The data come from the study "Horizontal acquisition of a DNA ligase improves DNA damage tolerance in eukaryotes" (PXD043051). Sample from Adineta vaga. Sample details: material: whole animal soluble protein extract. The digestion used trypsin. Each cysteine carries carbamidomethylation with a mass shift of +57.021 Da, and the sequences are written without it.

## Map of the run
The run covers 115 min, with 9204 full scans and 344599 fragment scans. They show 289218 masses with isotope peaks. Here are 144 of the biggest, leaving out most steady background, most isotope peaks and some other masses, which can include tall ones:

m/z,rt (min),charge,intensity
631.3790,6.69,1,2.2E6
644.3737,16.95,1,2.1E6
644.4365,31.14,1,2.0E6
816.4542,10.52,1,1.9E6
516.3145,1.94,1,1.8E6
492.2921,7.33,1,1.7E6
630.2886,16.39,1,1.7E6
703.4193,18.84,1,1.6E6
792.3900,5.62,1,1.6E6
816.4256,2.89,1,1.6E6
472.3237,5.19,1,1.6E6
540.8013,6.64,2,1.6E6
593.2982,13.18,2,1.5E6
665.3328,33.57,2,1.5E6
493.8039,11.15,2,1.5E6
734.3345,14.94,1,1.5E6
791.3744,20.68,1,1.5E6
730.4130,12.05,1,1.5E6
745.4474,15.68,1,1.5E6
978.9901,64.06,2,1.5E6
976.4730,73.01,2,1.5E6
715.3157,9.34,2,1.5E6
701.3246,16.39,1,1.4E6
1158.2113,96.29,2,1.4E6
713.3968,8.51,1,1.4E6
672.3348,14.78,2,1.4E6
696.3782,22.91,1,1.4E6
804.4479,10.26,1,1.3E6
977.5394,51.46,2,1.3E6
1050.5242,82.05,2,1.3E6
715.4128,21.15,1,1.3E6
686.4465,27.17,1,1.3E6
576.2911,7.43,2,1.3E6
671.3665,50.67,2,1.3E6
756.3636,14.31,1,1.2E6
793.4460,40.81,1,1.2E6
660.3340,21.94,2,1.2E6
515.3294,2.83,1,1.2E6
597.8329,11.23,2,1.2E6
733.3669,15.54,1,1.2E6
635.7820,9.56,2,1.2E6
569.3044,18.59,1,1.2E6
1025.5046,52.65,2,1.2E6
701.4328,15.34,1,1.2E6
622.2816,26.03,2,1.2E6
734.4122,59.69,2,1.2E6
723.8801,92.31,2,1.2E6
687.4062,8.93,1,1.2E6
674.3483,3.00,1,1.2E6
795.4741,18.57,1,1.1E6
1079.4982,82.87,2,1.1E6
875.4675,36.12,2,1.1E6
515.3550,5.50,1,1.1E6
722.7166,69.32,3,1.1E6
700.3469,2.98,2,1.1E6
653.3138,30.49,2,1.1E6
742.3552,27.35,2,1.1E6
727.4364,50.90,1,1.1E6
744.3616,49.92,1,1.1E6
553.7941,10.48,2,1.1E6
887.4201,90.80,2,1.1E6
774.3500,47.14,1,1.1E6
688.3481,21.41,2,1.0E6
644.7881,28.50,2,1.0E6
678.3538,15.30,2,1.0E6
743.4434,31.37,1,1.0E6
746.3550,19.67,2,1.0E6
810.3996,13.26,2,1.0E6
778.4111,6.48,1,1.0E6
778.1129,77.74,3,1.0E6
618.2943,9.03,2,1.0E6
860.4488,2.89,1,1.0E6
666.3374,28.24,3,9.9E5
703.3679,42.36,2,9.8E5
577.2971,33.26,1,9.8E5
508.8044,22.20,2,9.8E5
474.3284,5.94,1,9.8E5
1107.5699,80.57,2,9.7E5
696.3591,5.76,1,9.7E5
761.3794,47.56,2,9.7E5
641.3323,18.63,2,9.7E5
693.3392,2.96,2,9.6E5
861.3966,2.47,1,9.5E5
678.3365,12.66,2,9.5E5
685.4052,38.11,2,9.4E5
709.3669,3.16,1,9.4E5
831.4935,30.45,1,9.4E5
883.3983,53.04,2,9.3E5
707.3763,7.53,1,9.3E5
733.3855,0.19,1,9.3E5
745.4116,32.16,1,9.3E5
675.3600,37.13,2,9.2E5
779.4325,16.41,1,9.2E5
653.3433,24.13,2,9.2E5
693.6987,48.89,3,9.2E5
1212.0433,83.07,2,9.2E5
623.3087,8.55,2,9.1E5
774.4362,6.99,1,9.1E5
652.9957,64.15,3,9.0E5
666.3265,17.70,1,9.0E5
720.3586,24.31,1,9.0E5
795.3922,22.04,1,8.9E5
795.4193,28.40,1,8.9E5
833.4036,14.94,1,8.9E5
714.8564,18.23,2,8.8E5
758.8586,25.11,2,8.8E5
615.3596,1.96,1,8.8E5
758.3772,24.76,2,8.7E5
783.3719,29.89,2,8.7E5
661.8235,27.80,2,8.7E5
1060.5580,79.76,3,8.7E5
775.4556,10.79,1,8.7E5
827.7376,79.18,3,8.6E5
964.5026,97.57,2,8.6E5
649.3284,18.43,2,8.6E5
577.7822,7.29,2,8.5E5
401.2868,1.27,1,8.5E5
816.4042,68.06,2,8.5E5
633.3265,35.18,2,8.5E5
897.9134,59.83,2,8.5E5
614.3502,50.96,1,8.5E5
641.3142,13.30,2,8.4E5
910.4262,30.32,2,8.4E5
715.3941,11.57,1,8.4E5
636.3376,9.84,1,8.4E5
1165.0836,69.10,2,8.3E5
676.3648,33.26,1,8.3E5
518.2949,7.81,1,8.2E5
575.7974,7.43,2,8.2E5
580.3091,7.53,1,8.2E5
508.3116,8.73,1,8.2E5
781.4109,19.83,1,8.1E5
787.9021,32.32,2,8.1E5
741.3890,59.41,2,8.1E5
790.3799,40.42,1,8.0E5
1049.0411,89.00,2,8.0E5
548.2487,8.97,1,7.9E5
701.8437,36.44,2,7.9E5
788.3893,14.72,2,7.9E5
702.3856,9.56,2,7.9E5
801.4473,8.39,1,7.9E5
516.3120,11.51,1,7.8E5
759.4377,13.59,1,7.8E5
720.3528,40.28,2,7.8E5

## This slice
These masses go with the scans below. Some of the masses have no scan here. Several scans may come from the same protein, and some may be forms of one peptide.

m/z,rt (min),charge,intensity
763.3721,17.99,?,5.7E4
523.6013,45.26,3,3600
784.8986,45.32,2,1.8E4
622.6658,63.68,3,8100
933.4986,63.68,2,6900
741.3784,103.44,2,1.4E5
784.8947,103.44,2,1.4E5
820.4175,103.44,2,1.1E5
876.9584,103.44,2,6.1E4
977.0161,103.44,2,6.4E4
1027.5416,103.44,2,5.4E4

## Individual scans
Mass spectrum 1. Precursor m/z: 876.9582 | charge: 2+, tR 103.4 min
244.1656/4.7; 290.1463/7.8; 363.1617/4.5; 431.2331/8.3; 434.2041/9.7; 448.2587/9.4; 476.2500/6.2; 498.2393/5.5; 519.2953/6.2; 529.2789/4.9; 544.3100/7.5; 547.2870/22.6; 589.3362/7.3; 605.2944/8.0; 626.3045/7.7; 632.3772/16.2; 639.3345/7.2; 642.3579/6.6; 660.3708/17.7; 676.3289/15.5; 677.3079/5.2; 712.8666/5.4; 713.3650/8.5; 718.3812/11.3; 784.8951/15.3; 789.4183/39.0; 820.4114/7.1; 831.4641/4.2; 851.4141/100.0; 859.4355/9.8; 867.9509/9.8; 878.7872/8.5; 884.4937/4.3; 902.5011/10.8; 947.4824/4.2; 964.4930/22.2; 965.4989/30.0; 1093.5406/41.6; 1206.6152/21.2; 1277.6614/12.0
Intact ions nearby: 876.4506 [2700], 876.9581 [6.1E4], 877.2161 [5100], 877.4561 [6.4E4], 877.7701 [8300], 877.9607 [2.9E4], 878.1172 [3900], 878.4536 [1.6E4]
Ions assigned: 290.15 [y(2) +DR], 498.24 [y(4) +HA], 626.30 [y(5) +Q], 851.41 [y(7) +PQ], 964.49 [y(8) +L], 1093.54 [y(9) +E], 1206.62 [y(10) +L], 1277.66 [y(11) +A], 639.33 [y(11)²⁺], 712.87 [y(12)²⁺ +F], 784.90 [y(14)²⁺ +SG], 820.41 [y(15)²⁺ +A], 476.25 [b(5)], 547.29 [b(6) +A], 660.37 [b(7) +L], 789.42 [b(8) +E], 902.50 [b(9) +L], 947.48 [y(8)-NH3], 529.28 [b(6)-H2O], 642.36 [b(7)-H2O], 884.49 [b(9)-H2O], 244.17 [a(3)], 448.26 [a(5)], 519.30 [a(6)], 632.38 [a(7)], 867.95 [precursor-H2O²⁺], 713.37 [y(12)²⁺ iso1]
Sequence: LASGFALELPQQHADR (secure, 99%)

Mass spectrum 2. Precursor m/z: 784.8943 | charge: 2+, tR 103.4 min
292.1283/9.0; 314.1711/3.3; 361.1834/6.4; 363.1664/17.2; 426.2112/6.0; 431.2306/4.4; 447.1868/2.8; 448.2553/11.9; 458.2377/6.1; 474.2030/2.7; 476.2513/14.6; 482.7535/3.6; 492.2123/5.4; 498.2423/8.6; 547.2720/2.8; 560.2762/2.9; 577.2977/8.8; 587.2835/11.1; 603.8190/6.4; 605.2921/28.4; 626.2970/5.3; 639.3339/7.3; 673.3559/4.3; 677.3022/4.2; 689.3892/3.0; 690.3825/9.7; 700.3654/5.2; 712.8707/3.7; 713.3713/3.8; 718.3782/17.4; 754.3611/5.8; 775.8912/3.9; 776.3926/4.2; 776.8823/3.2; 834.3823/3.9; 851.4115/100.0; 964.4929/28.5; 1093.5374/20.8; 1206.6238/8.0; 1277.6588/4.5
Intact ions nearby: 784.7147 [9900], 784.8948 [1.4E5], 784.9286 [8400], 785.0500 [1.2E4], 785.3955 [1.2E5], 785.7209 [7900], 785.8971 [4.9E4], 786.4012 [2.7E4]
Relative to scan 1, the neutral mass is about 184.13 Da lighter. The two peak together, so the shorter may have broken off the longer in the ion source. The peaks in common include that scan's y(5), y(7), y(8), y(9), y(10), y(11), y(11)²⁺ and y(12)²⁺. Shifted by that mass: scan 1's b(5) to 292.13 (b(3) here), b(6) to 363.17 (b(4) here), b(7) to 476.25 (b(5) here), b(8) to 605.29 (b(6) here), b(9) to 718.38 (b(7) here).
Ions assigned: 361.18 [y(3) +ADR], 498.24 [y(4) +H], 626.30 [y(5) +Q], 754.36 [y(6) +Q], 851.41 [y(7) +P], 426.21 [y(7)²⁺], 964.49 [y(8) +L], 482.75 [y(8)²⁺], 1093.54 [y(9) +E], 547.27 [y(9)²⁺], 1206.62 [y(10) +L], 603.82 [y(10)²⁺], 1277.66 [y(11) +A], 639.33 [y(11)²⁺], 712.87 [y(12)²⁺ +F], 292.13 [b(3) +SGF], 363.17 [b(4) +A], 476.25 [b(5) +L], 605.29 [b(6) +E], 718.38 [b(7) +L], 834.38 [y(7)-NH3], 458.24 [b(5)-H2O], 587.28 [b(6)-H2O], 700.37 [b(7)-H2O], 448.26 [a(5)], 577.30 [a(6)], 690.38 [a(7)], 775.89 [precursor-H2O²⁺], 314.17 [int. ALE], 677.30 [int. PQQHAD], 713.37 [y(12)²⁺ iso1], 776.39 [precursor-H2O²⁺ iso1]
Sequence: SGFALELPQQHADR (secure, 99%)

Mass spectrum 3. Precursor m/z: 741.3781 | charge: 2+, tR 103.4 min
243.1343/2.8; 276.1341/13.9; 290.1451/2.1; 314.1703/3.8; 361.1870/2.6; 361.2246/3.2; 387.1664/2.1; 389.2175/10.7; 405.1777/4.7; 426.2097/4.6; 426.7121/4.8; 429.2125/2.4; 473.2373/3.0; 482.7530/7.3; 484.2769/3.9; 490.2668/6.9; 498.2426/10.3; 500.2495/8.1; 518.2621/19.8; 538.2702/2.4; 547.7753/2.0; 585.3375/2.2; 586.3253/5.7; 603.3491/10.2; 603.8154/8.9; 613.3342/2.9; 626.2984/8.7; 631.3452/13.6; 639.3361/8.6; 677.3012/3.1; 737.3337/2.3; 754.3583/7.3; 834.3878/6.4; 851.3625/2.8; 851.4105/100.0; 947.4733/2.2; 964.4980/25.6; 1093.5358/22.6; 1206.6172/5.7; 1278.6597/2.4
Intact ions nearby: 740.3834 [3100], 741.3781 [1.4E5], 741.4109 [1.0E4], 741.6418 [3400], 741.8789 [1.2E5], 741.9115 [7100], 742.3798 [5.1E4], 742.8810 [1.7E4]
Relative to scan 2, this peptide measures about 87.03 Da lighter. The two peak together, so the shorter may have broken off the longer in the ion source. The peaks in common include scan 2's y(7), y(7)²⁺, y(8), y(8)²⁺, y(9), y(10), y(10)²⁺ and y(11)²⁺. Shifted by that mass: scan 2's b(4) to 276.13 (b(3) here), b(5) to 389.22 (b(4) here), b(6) to 518.26 (b(5) here), b(7) to 631.35 (b(6) here).
Ions assigned: 290.15 [y(2) +DR], 361.19 [y(3) +A], 498.24 [y(4) +H], 626.30 [y(5) +Q], 754.36 [y(6) +Q], 851.41 [y(7) +P], 426.21 [y(7)²⁺], 964.50 [y(8) +L], 482.75 [y(8)²⁺], 1093.54 [y(9) +E], 1206.62 [y(10) +L], 603.82 [y(10)²⁺], 639.34 [y(11)²⁺ +A], 276.13 [b(3) +GFA], 389.22 [b(4) +L], 518.26 [b(5) +E], 631.35 [b(6) +L], 737.33 [y(6)-NH3], 834.39 [y(7)-NH3], 947.47 [y(8)-NH3], 538.27 [y(9)-H2O²⁺], 500.25 [b(5)-H2O], 613.33 [b(6)-H2O], 361.22 [a(4)], 490.27 [a(5)], 603.35 [a(6)], 243.13 [int. LE], 314.17 [int. ALE], 677.30 [int. PQQHAD], 426.71 [y(7)²⁺ iso1]
Sequence: GFALELPQQHADR (secure, 99%)

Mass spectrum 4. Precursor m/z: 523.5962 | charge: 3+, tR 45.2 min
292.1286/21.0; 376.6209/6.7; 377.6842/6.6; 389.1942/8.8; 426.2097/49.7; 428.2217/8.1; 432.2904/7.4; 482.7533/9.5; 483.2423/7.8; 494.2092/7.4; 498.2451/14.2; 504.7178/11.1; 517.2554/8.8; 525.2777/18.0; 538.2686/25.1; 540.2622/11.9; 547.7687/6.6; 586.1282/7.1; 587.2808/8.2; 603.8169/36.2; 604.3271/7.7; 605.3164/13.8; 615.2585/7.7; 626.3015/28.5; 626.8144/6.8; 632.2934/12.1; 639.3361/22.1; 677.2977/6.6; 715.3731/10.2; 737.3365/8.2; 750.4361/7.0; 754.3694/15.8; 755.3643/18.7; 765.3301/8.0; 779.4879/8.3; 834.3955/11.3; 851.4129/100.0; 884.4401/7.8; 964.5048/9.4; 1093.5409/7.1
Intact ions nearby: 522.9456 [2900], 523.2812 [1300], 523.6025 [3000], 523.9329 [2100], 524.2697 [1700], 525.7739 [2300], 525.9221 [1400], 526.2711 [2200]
Same neutral mass as scan 2, at another charge, but 58 min earlier. Recurring here: that scan's y(6), y(7), y(7)²⁺, y(8), y(8)²⁺, y(9), y(10)²⁺ and y(11)²⁺.
Ions assigned: 498.25 [y(4)], 626.30 [y(5) +Q], 754.37 [y(6) +Q], 377.68 [y(6)²⁺], 851.41 [y(7) +P], 426.21 [y(7)²⁺], 964.50 [y(8) +L], 482.75 [y(8)²⁺], 1093.54 [y(9) +E], 603.82 [y(10)²⁺ +L], 639.34 [y(11)²⁺ +A], 292.13 [b(3) +SGF], 737.34 [y(6)-NH3], 834.40 [y(7)-NH3], 538.27 [y(9)-H2O²⁺], 587.28 [b(6)-H2O], 677.30 [int. PQQHAD]
Sequence: SGFALELPQQHADR (secure, 99%)

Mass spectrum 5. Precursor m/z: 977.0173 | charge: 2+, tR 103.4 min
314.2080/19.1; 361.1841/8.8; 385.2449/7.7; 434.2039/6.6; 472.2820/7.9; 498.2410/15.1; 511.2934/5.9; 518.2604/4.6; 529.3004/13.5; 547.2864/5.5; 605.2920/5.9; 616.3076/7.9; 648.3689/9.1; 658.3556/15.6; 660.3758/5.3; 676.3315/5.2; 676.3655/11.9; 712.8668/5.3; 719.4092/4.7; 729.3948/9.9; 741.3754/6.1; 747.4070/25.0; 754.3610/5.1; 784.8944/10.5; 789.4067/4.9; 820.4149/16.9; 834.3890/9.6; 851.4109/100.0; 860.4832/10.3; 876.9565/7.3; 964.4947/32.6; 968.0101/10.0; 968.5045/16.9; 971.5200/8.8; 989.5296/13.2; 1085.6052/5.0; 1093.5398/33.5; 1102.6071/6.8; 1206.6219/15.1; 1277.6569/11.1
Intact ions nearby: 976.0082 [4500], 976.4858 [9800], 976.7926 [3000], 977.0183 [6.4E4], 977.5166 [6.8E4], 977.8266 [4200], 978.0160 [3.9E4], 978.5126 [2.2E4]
Against scan 1, this peptide measures about 200.12 Da heavier. The two peak together, so the shorter may have broken off the longer in the ion source. The peaks in common include scan 1's y(7), y(8), y(9), y(10), y(11), y(12)²⁺, y(14)²⁺ and y(15)²⁺. Shifted by that mass: that scan's b(5) to 676.37 (b(7) here), b(6) to 747.41 (b(8) here), b(7) to 860.48 (b(9) here), b(8) to 989.53 (b(10) here), b(9) to 1102.61 (b(11) here).
Ions assigned: 361.18 [y(3) +ADR], 498.24 [y(4) +H], 754.36 [y(6) +QQ], 851.41 [y(7) +P], 964.49 [y(8) +L], 1093.54 [y(9) +E], 1206.62 [y(10) +L], 1277.66 [y(11) +A], 712.87 [y(12)²⁺ +F], 741.38 [y(13)²⁺ +G], 784.89 [y(14)²⁺ +S], 820.41 [y(15)²⁺ +A], 876.96 [y(16)²⁺ +L], 314.21 [b(3) +SLL], 385.24 [b(4) +A], 472.28 [b(5) +S], 529.30 [b(6) +G], 676.37 [b(7) +F], 747.41 [b(8) +A], 860.48 [b(9) +L], 989.53 [b(10) +E], 1102.61 [b(11) +L], 834.39 [y(7)-NH3], 511.29 [b(6)-H2O], 658.36 [b(7)-H2O], 729.39 [b(8)-H2O], 971.52 [b(10)-H2O], 648.37 [a(7)], 719.41 [a(8)], 968.01 [precursor-H2O²⁺], 968.50 [precursor-NH3²⁺]
Sequence: SLLASGFALELPQQHADR (secure, 99%)

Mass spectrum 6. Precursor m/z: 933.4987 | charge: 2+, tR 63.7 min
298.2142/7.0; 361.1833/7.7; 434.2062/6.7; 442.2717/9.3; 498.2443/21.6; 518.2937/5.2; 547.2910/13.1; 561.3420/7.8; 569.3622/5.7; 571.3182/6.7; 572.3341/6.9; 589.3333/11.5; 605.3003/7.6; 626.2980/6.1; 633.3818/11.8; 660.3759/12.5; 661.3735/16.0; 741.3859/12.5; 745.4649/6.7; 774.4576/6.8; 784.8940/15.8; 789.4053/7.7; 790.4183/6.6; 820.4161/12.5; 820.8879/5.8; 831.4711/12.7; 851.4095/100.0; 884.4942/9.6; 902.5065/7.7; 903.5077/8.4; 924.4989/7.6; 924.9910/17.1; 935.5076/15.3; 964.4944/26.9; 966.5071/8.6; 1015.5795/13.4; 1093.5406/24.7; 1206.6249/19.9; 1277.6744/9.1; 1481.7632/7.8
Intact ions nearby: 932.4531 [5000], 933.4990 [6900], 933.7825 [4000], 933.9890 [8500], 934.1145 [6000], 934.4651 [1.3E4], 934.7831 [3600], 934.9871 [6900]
Compared with scan 5, this peptide measures about 87.04 Da lighter. Shared peaks include scan 5's y(7), y(8), y(9), y(10), y(11), y(13)²⁺, y(14)²⁺ and y(15)²⁺. Shifted by that mass: that scan's b(4) to 298.21 (b(3) here), b(6) to 442.27 (b(5) here), b(7) to 589.33 (b(6) here), b(8) to 660.38 (b(7) here), b(10) to 902.51 (b(9) here).
Ions assigned: 361.18 [y(3) +ADR], 498.24 [y(4) +H], 626.30 [y(5) +Q], 851.41 [y(7) +PQ], 964.49 [y(8) +L], 1093.54 [y(9) +E], 1206.62 [y(10) +L], 1277.67 [y(11) +A], 1481.76 [y(13) +GF], 741.39 [y(13)²⁺], 784.89 [y(14)²⁺ +S], 820.42 [y(15)²⁺ +A], 298.21 [b(3) +LLA], 442.27 [b(5) +SG], 589.33 [b(6) +F], 660.38 [b(7) +A], 902.51 [b(9) +LE], 1015.58 [b(10) +L], 571.32 [b(6)-H2O], 884.49 [b(9)-H2O], 561.34 [a(6)], 924.50 [precursor-H2O²⁺], 924.99 [precursor-NH3²⁺], 903.51 [b(9) iso1]
Sequence: LLASGFALELPQQHADR (secure, 99%)

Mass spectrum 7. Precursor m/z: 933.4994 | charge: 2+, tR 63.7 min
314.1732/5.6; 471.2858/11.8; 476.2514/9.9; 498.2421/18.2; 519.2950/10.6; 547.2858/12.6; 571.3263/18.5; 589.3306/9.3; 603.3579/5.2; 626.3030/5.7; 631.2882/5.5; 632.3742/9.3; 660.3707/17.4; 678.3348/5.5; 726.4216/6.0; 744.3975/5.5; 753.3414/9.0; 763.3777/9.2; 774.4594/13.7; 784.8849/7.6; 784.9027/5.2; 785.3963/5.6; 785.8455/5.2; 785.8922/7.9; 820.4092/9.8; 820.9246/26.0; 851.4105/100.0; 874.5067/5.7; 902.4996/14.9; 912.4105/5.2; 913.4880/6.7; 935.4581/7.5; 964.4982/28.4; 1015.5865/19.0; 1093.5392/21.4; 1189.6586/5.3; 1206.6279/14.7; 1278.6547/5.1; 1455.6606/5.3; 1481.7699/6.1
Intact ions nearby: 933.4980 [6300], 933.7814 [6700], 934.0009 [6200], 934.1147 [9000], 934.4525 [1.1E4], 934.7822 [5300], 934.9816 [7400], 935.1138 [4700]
The same precursor as scan 6 and at about the same time. Recurring here: that scan's y(5), y(7), y(8), y(9), y(10), y(13), y(14)²⁺ and y(15)²⁺.
Ions assigned: 498.24 [y(4)], 626.30 [y(5) +Q], 851.41 [y(7) +PQ], 964.50 [y(8) +L], 1093.54 [y(9) +E], 1206.63 [y(10) +L], 1481.77 [y(13) +GFA], 784.90 [y(14)²⁺ +S], 820.41 [y(15)²⁺ +A], 589.33 [b(6)], 660.37 [b(7) +A], 902.50 [b(9) +LE], 1015.59 [b(10) +L], 571.33 [b(6)-H2O], 744.40 [b(14)-H2O²⁺], 632.37 [a(7)], 874.51 [a(9)], 314.17 [int. ALE]
Sequence: LLASGFALELPQQHADR (secure, 99%)

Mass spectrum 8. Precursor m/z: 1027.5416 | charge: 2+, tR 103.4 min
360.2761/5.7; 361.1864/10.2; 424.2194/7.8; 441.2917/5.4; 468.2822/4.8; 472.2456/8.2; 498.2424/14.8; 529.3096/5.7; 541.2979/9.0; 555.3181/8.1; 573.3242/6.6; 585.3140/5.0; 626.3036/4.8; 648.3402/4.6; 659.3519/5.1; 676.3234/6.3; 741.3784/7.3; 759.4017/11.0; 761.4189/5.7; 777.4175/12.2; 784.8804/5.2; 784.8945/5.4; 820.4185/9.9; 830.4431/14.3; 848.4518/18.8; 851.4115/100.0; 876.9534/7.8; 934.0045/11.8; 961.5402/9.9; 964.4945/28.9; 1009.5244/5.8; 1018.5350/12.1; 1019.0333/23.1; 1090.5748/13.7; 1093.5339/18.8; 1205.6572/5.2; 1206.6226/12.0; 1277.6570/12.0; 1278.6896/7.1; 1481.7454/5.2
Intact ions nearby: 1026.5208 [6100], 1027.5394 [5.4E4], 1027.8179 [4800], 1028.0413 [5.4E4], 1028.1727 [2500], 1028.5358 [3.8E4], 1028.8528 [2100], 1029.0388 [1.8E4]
Compared with scan 5, the neutral mass is about 101.05 Da heavier. Recurring here: that scan's y(8), y(9), y(10), y(11), y(13)²⁺, y(14)²⁺, y(15)²⁺ and y(16)²⁺. Moved by the same mass: that scan's b(5) to 573.32 (b(6) here), b(7) to 777.42 (b(8) here), b(8) to 848.45 (b(9) here), b(9) to 961.54 (b(10) here), b(10) to 1090.57 (b(11) here).
Ions assigned: 361.19 [y(3) +ADR], 498.24 [y(4) +H], 626.30 [y(5) +Q], 851.41 [y(7) +PQ], 964.49 [y(8) +L], 1093.53 [y(9) +E], 1206.62 [y(10) +L], 1277.66 [y(11) +A], 1481.75 [y(13) +GF], 741.38 [y(13)²⁺], 784.89 [y(14)²⁺ +S], 820.42 [y(15)²⁺ +A], 876.95 [y(16)²⁺ +L], 573.32 [b(6)], 777.42 [b(8) +GF], 848.45 [b(9) +A], 961.54 [b(10) +L], 1090.57 [b(11) +E], 468.28 [b(5)-H2O], 555.32 [b(6)-H2O], 759.40 [b(8)-H2O], 830.44 [b(9)-H2O], 1018.54 [precursor-H2O²⁺], 1019.03 [precursor-NH3²⁺]
Sequence: TSLLASGFALELPQQHADR (secure, 99%)

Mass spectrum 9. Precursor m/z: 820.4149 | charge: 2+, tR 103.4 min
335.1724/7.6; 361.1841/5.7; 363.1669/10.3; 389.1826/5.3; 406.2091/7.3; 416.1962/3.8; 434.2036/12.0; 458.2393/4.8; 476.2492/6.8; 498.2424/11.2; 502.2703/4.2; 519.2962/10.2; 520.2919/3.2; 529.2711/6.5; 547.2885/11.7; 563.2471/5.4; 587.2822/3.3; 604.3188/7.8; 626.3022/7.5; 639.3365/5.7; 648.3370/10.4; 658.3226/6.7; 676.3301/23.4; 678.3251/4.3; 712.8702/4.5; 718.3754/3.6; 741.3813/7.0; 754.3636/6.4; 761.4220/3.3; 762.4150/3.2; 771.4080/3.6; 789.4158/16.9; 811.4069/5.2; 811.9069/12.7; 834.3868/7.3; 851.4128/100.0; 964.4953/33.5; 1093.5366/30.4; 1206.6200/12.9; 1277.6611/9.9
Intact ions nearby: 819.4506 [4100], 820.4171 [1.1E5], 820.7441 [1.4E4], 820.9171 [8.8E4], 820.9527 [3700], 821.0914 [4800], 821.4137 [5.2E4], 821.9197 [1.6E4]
Relative to scan 2, this peptide measures about 71.04 Da heavier. The two peak together, so the shorter may have broken off the longer in the ion source. Recurring here: scan 2's y(6), y(7), y(8), y(9), y(10), y(11), y(11)²⁺ and y(12)²⁺. Moved by the same mass: scan 2's b(3) to 363.17 (b(4) here), b(4) to 434.20 (b(5) here), b(5) to 547.29 (b(6) here), b(6) to 676.33 (b(7) here), b(7) to 789.42 (b(8) here).
Ions assigned: 361.18 [y(3) +ADR], 498.24 [y(4) +H], 626.30 [y(5) +Q], 754.36 [y(6) +Q], 851.41 [y(7) +P], 964.50 [y(8) +L], 1093.54 [y(9) +E], 1206.62 [y(10) +L], 1277.66 [y(11) +A], 639.34 [y(11)²⁺], 712.87 [y(12)²⁺ +F], 741.38 [y(13)²⁺ +G], 363.17 [b(4)], 434.20 [b(5) +A], 547.29 [b(6) +L], 676.33 [b(7) +E], 789.42 [b(8) +L], 834.39 [y(7)-NH3], 416.20 [b(5)-H2O], 658.32 [b(7)-H2O], 771.41 [b(8)-H2O], 335.17 [a(4)], 406.21 [a(5)], 519.30 [a(6)], 648.34 [a(7)], 761.42 [a(8)], 811.41 [precursor-H2O²⁺], 811.91 [precursor-NH3²⁺]
Sequence: ASGFALELPQQHADR (secure, 99%)

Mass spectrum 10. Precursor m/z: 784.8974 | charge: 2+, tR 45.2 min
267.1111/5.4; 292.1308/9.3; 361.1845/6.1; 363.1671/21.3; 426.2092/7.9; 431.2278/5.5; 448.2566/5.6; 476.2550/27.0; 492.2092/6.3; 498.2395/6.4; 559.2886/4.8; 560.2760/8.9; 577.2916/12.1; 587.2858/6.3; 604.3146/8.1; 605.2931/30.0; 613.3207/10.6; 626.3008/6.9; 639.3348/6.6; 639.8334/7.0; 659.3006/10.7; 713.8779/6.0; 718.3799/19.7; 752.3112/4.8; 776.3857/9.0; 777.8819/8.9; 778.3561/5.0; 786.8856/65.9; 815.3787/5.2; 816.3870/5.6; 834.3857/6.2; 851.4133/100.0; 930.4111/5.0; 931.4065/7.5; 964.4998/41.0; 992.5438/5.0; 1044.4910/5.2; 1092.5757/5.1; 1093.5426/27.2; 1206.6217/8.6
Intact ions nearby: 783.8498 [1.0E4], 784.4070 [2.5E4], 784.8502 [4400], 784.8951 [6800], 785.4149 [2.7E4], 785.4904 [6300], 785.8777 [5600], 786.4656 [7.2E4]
Same precursor as scan 2, but 58 min earlier. Shared peaks include scan 2's y(4), y(5), y(7), y(7)²⁺, y(8), y(9), y(10) and y(11)²⁺.
Ions assigned: 361.18 [y(3) +ADR], 498.24 [y(4) +H], 626.30 [y(5) +Q], 851.41 [y(7) +PQ], 426.21 [y(7)²⁺], 964.50 [y(8) +L], 1093.54 [y(9) +E], 1206.62 [y(10) +L], 639.33 [y(11)²⁺ +A], 292.13 [b(3) +SGF], 363.17 [b(4) +A], 476.26 [b(5) +L], 605.29 [b(6) +E], 718.38 [b(7) +L], 834.39 [y(7)-NH3], 587.29 [b(6)-H2O], 448.26 [a(5)], 776.39 [precursor-NH3²⁺], 639.83 [y(11)²⁺ iso1]
Sequence: SGFALELPQQHADR (secure, 99%)

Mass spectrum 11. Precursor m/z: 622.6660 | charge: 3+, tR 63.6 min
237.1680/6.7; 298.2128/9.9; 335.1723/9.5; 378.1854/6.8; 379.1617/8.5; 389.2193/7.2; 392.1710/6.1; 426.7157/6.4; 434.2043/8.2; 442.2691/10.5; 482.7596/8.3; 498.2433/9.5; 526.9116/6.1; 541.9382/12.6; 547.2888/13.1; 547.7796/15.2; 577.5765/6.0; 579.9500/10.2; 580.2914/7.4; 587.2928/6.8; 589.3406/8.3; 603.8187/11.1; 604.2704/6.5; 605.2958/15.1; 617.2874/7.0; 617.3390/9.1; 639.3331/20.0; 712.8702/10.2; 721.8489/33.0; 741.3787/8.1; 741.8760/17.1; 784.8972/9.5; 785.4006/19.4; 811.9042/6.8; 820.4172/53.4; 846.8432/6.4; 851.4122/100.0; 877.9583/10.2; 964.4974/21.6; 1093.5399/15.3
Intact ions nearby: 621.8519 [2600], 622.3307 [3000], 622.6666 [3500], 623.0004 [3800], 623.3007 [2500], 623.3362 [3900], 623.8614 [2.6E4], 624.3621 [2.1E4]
Same neutral mass as scan 6, in a different charge state and at about the same time. Shared peaks include that scan's b(6), y(4), y(7), y(8), y(9), y(13)²⁺, y(14)²⁺ and y(15)²⁺.
Ions assigned: 498.24 [y(4)], 851.41 [y(7) +PQQ], 964.50 [y(8) +L], 482.76 [y(8)²⁺], 1093.54 [y(9) +E], 603.82 [y(10)²⁺ +L], 639.33 [y(11)²⁺ +A], 712.87 [y(12)²⁺ +F], 741.38 [y(13)²⁺ +G], 784.90 [y(14)²⁺ +S], 820.42 [y(15)²⁺ +A], 298.21 [b(3) +LLA], 442.27 [b(5) +SG], 589.34 [b(6) +F], 811.90 [y(15)-NH3²⁺], 389.22 [int. GFAL]
Sequence: LLASGFALELPQQHADR (secure, 99%)

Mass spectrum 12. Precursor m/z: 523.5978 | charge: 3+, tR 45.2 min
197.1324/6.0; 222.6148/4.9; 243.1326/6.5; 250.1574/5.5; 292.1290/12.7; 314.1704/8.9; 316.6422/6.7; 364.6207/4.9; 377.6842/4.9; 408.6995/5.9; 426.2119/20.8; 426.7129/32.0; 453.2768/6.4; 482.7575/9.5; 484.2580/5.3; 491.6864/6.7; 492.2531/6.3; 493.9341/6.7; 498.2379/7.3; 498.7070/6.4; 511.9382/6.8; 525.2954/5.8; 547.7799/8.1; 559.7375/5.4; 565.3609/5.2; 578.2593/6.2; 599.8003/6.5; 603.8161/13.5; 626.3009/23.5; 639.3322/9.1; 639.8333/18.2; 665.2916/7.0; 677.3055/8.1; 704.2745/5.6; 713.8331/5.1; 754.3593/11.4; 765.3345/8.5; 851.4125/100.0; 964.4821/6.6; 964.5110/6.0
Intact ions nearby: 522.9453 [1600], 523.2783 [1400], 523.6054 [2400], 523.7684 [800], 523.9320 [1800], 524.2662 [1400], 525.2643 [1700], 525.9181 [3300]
The same neutral mass as scan 2, at another charge, but 58 min earlier. Recurring here: that scan's y(4), y(5), y(6), y(7), y(7)²⁺, y(8)²⁺, y(10)²⁺ and y(11)²⁺.
Ions assigned: 498.24 [y(4)], 626.30 [y(5) +Q], 754.36 [y(6) +Q], 377.68 [y(6)²⁺], 851.41 [y(7) +P], 426.21 [y(7)²⁺], 482.76 [y(8)²⁺ +L], 603.82 [y(10)²⁺ +LE], 639.33 [y(11)²⁺ +A], 292.13 [b(3) +SGF], 243.13 [int. LE], 314.17 [int. ALE], 677.31 [int. PQQHAD]
Sequence: SGFALELPQQHADR (secure, 99%)

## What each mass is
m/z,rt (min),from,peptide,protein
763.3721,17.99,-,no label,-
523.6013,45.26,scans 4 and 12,SGFALELPQQHADR,Hsp82 (B3G3X7)
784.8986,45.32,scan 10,SGFALELPQQHADR,Hsp82 (B3G3X7)
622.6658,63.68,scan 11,LLASGFALELPQQHADR,Hsp82 (B3G3X7)
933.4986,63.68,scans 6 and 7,LLASGFALELPQQHADR,Hsp82 (B3G3X7)
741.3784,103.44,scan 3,GFALELPQQHADR,Hsp82 (B3G3X7)
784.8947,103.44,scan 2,SGFALELPQQHADR,Hsp82 (B3G3X7)
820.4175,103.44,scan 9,ASGFALELPQQHADR,Hsp82 (B3G3X7)
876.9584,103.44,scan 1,LASGFALELPQQHADR,Hsp82 (B3G3X7)
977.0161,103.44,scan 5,SLLASGFALELPQQHADR,Hsp82 (B3G3X7)
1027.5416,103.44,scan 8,TSLLASGFALELPQQHADR,Hsp82 (B3G3X7)

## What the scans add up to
- Scans 1, 2, 3, 4, 5, 6, 7, 8, 9, 10, 11 and 12: 7 peptides of Hsp82 (B3G3X7, Adineta vaga). These scans cover residues 663-681 of its 734 residues.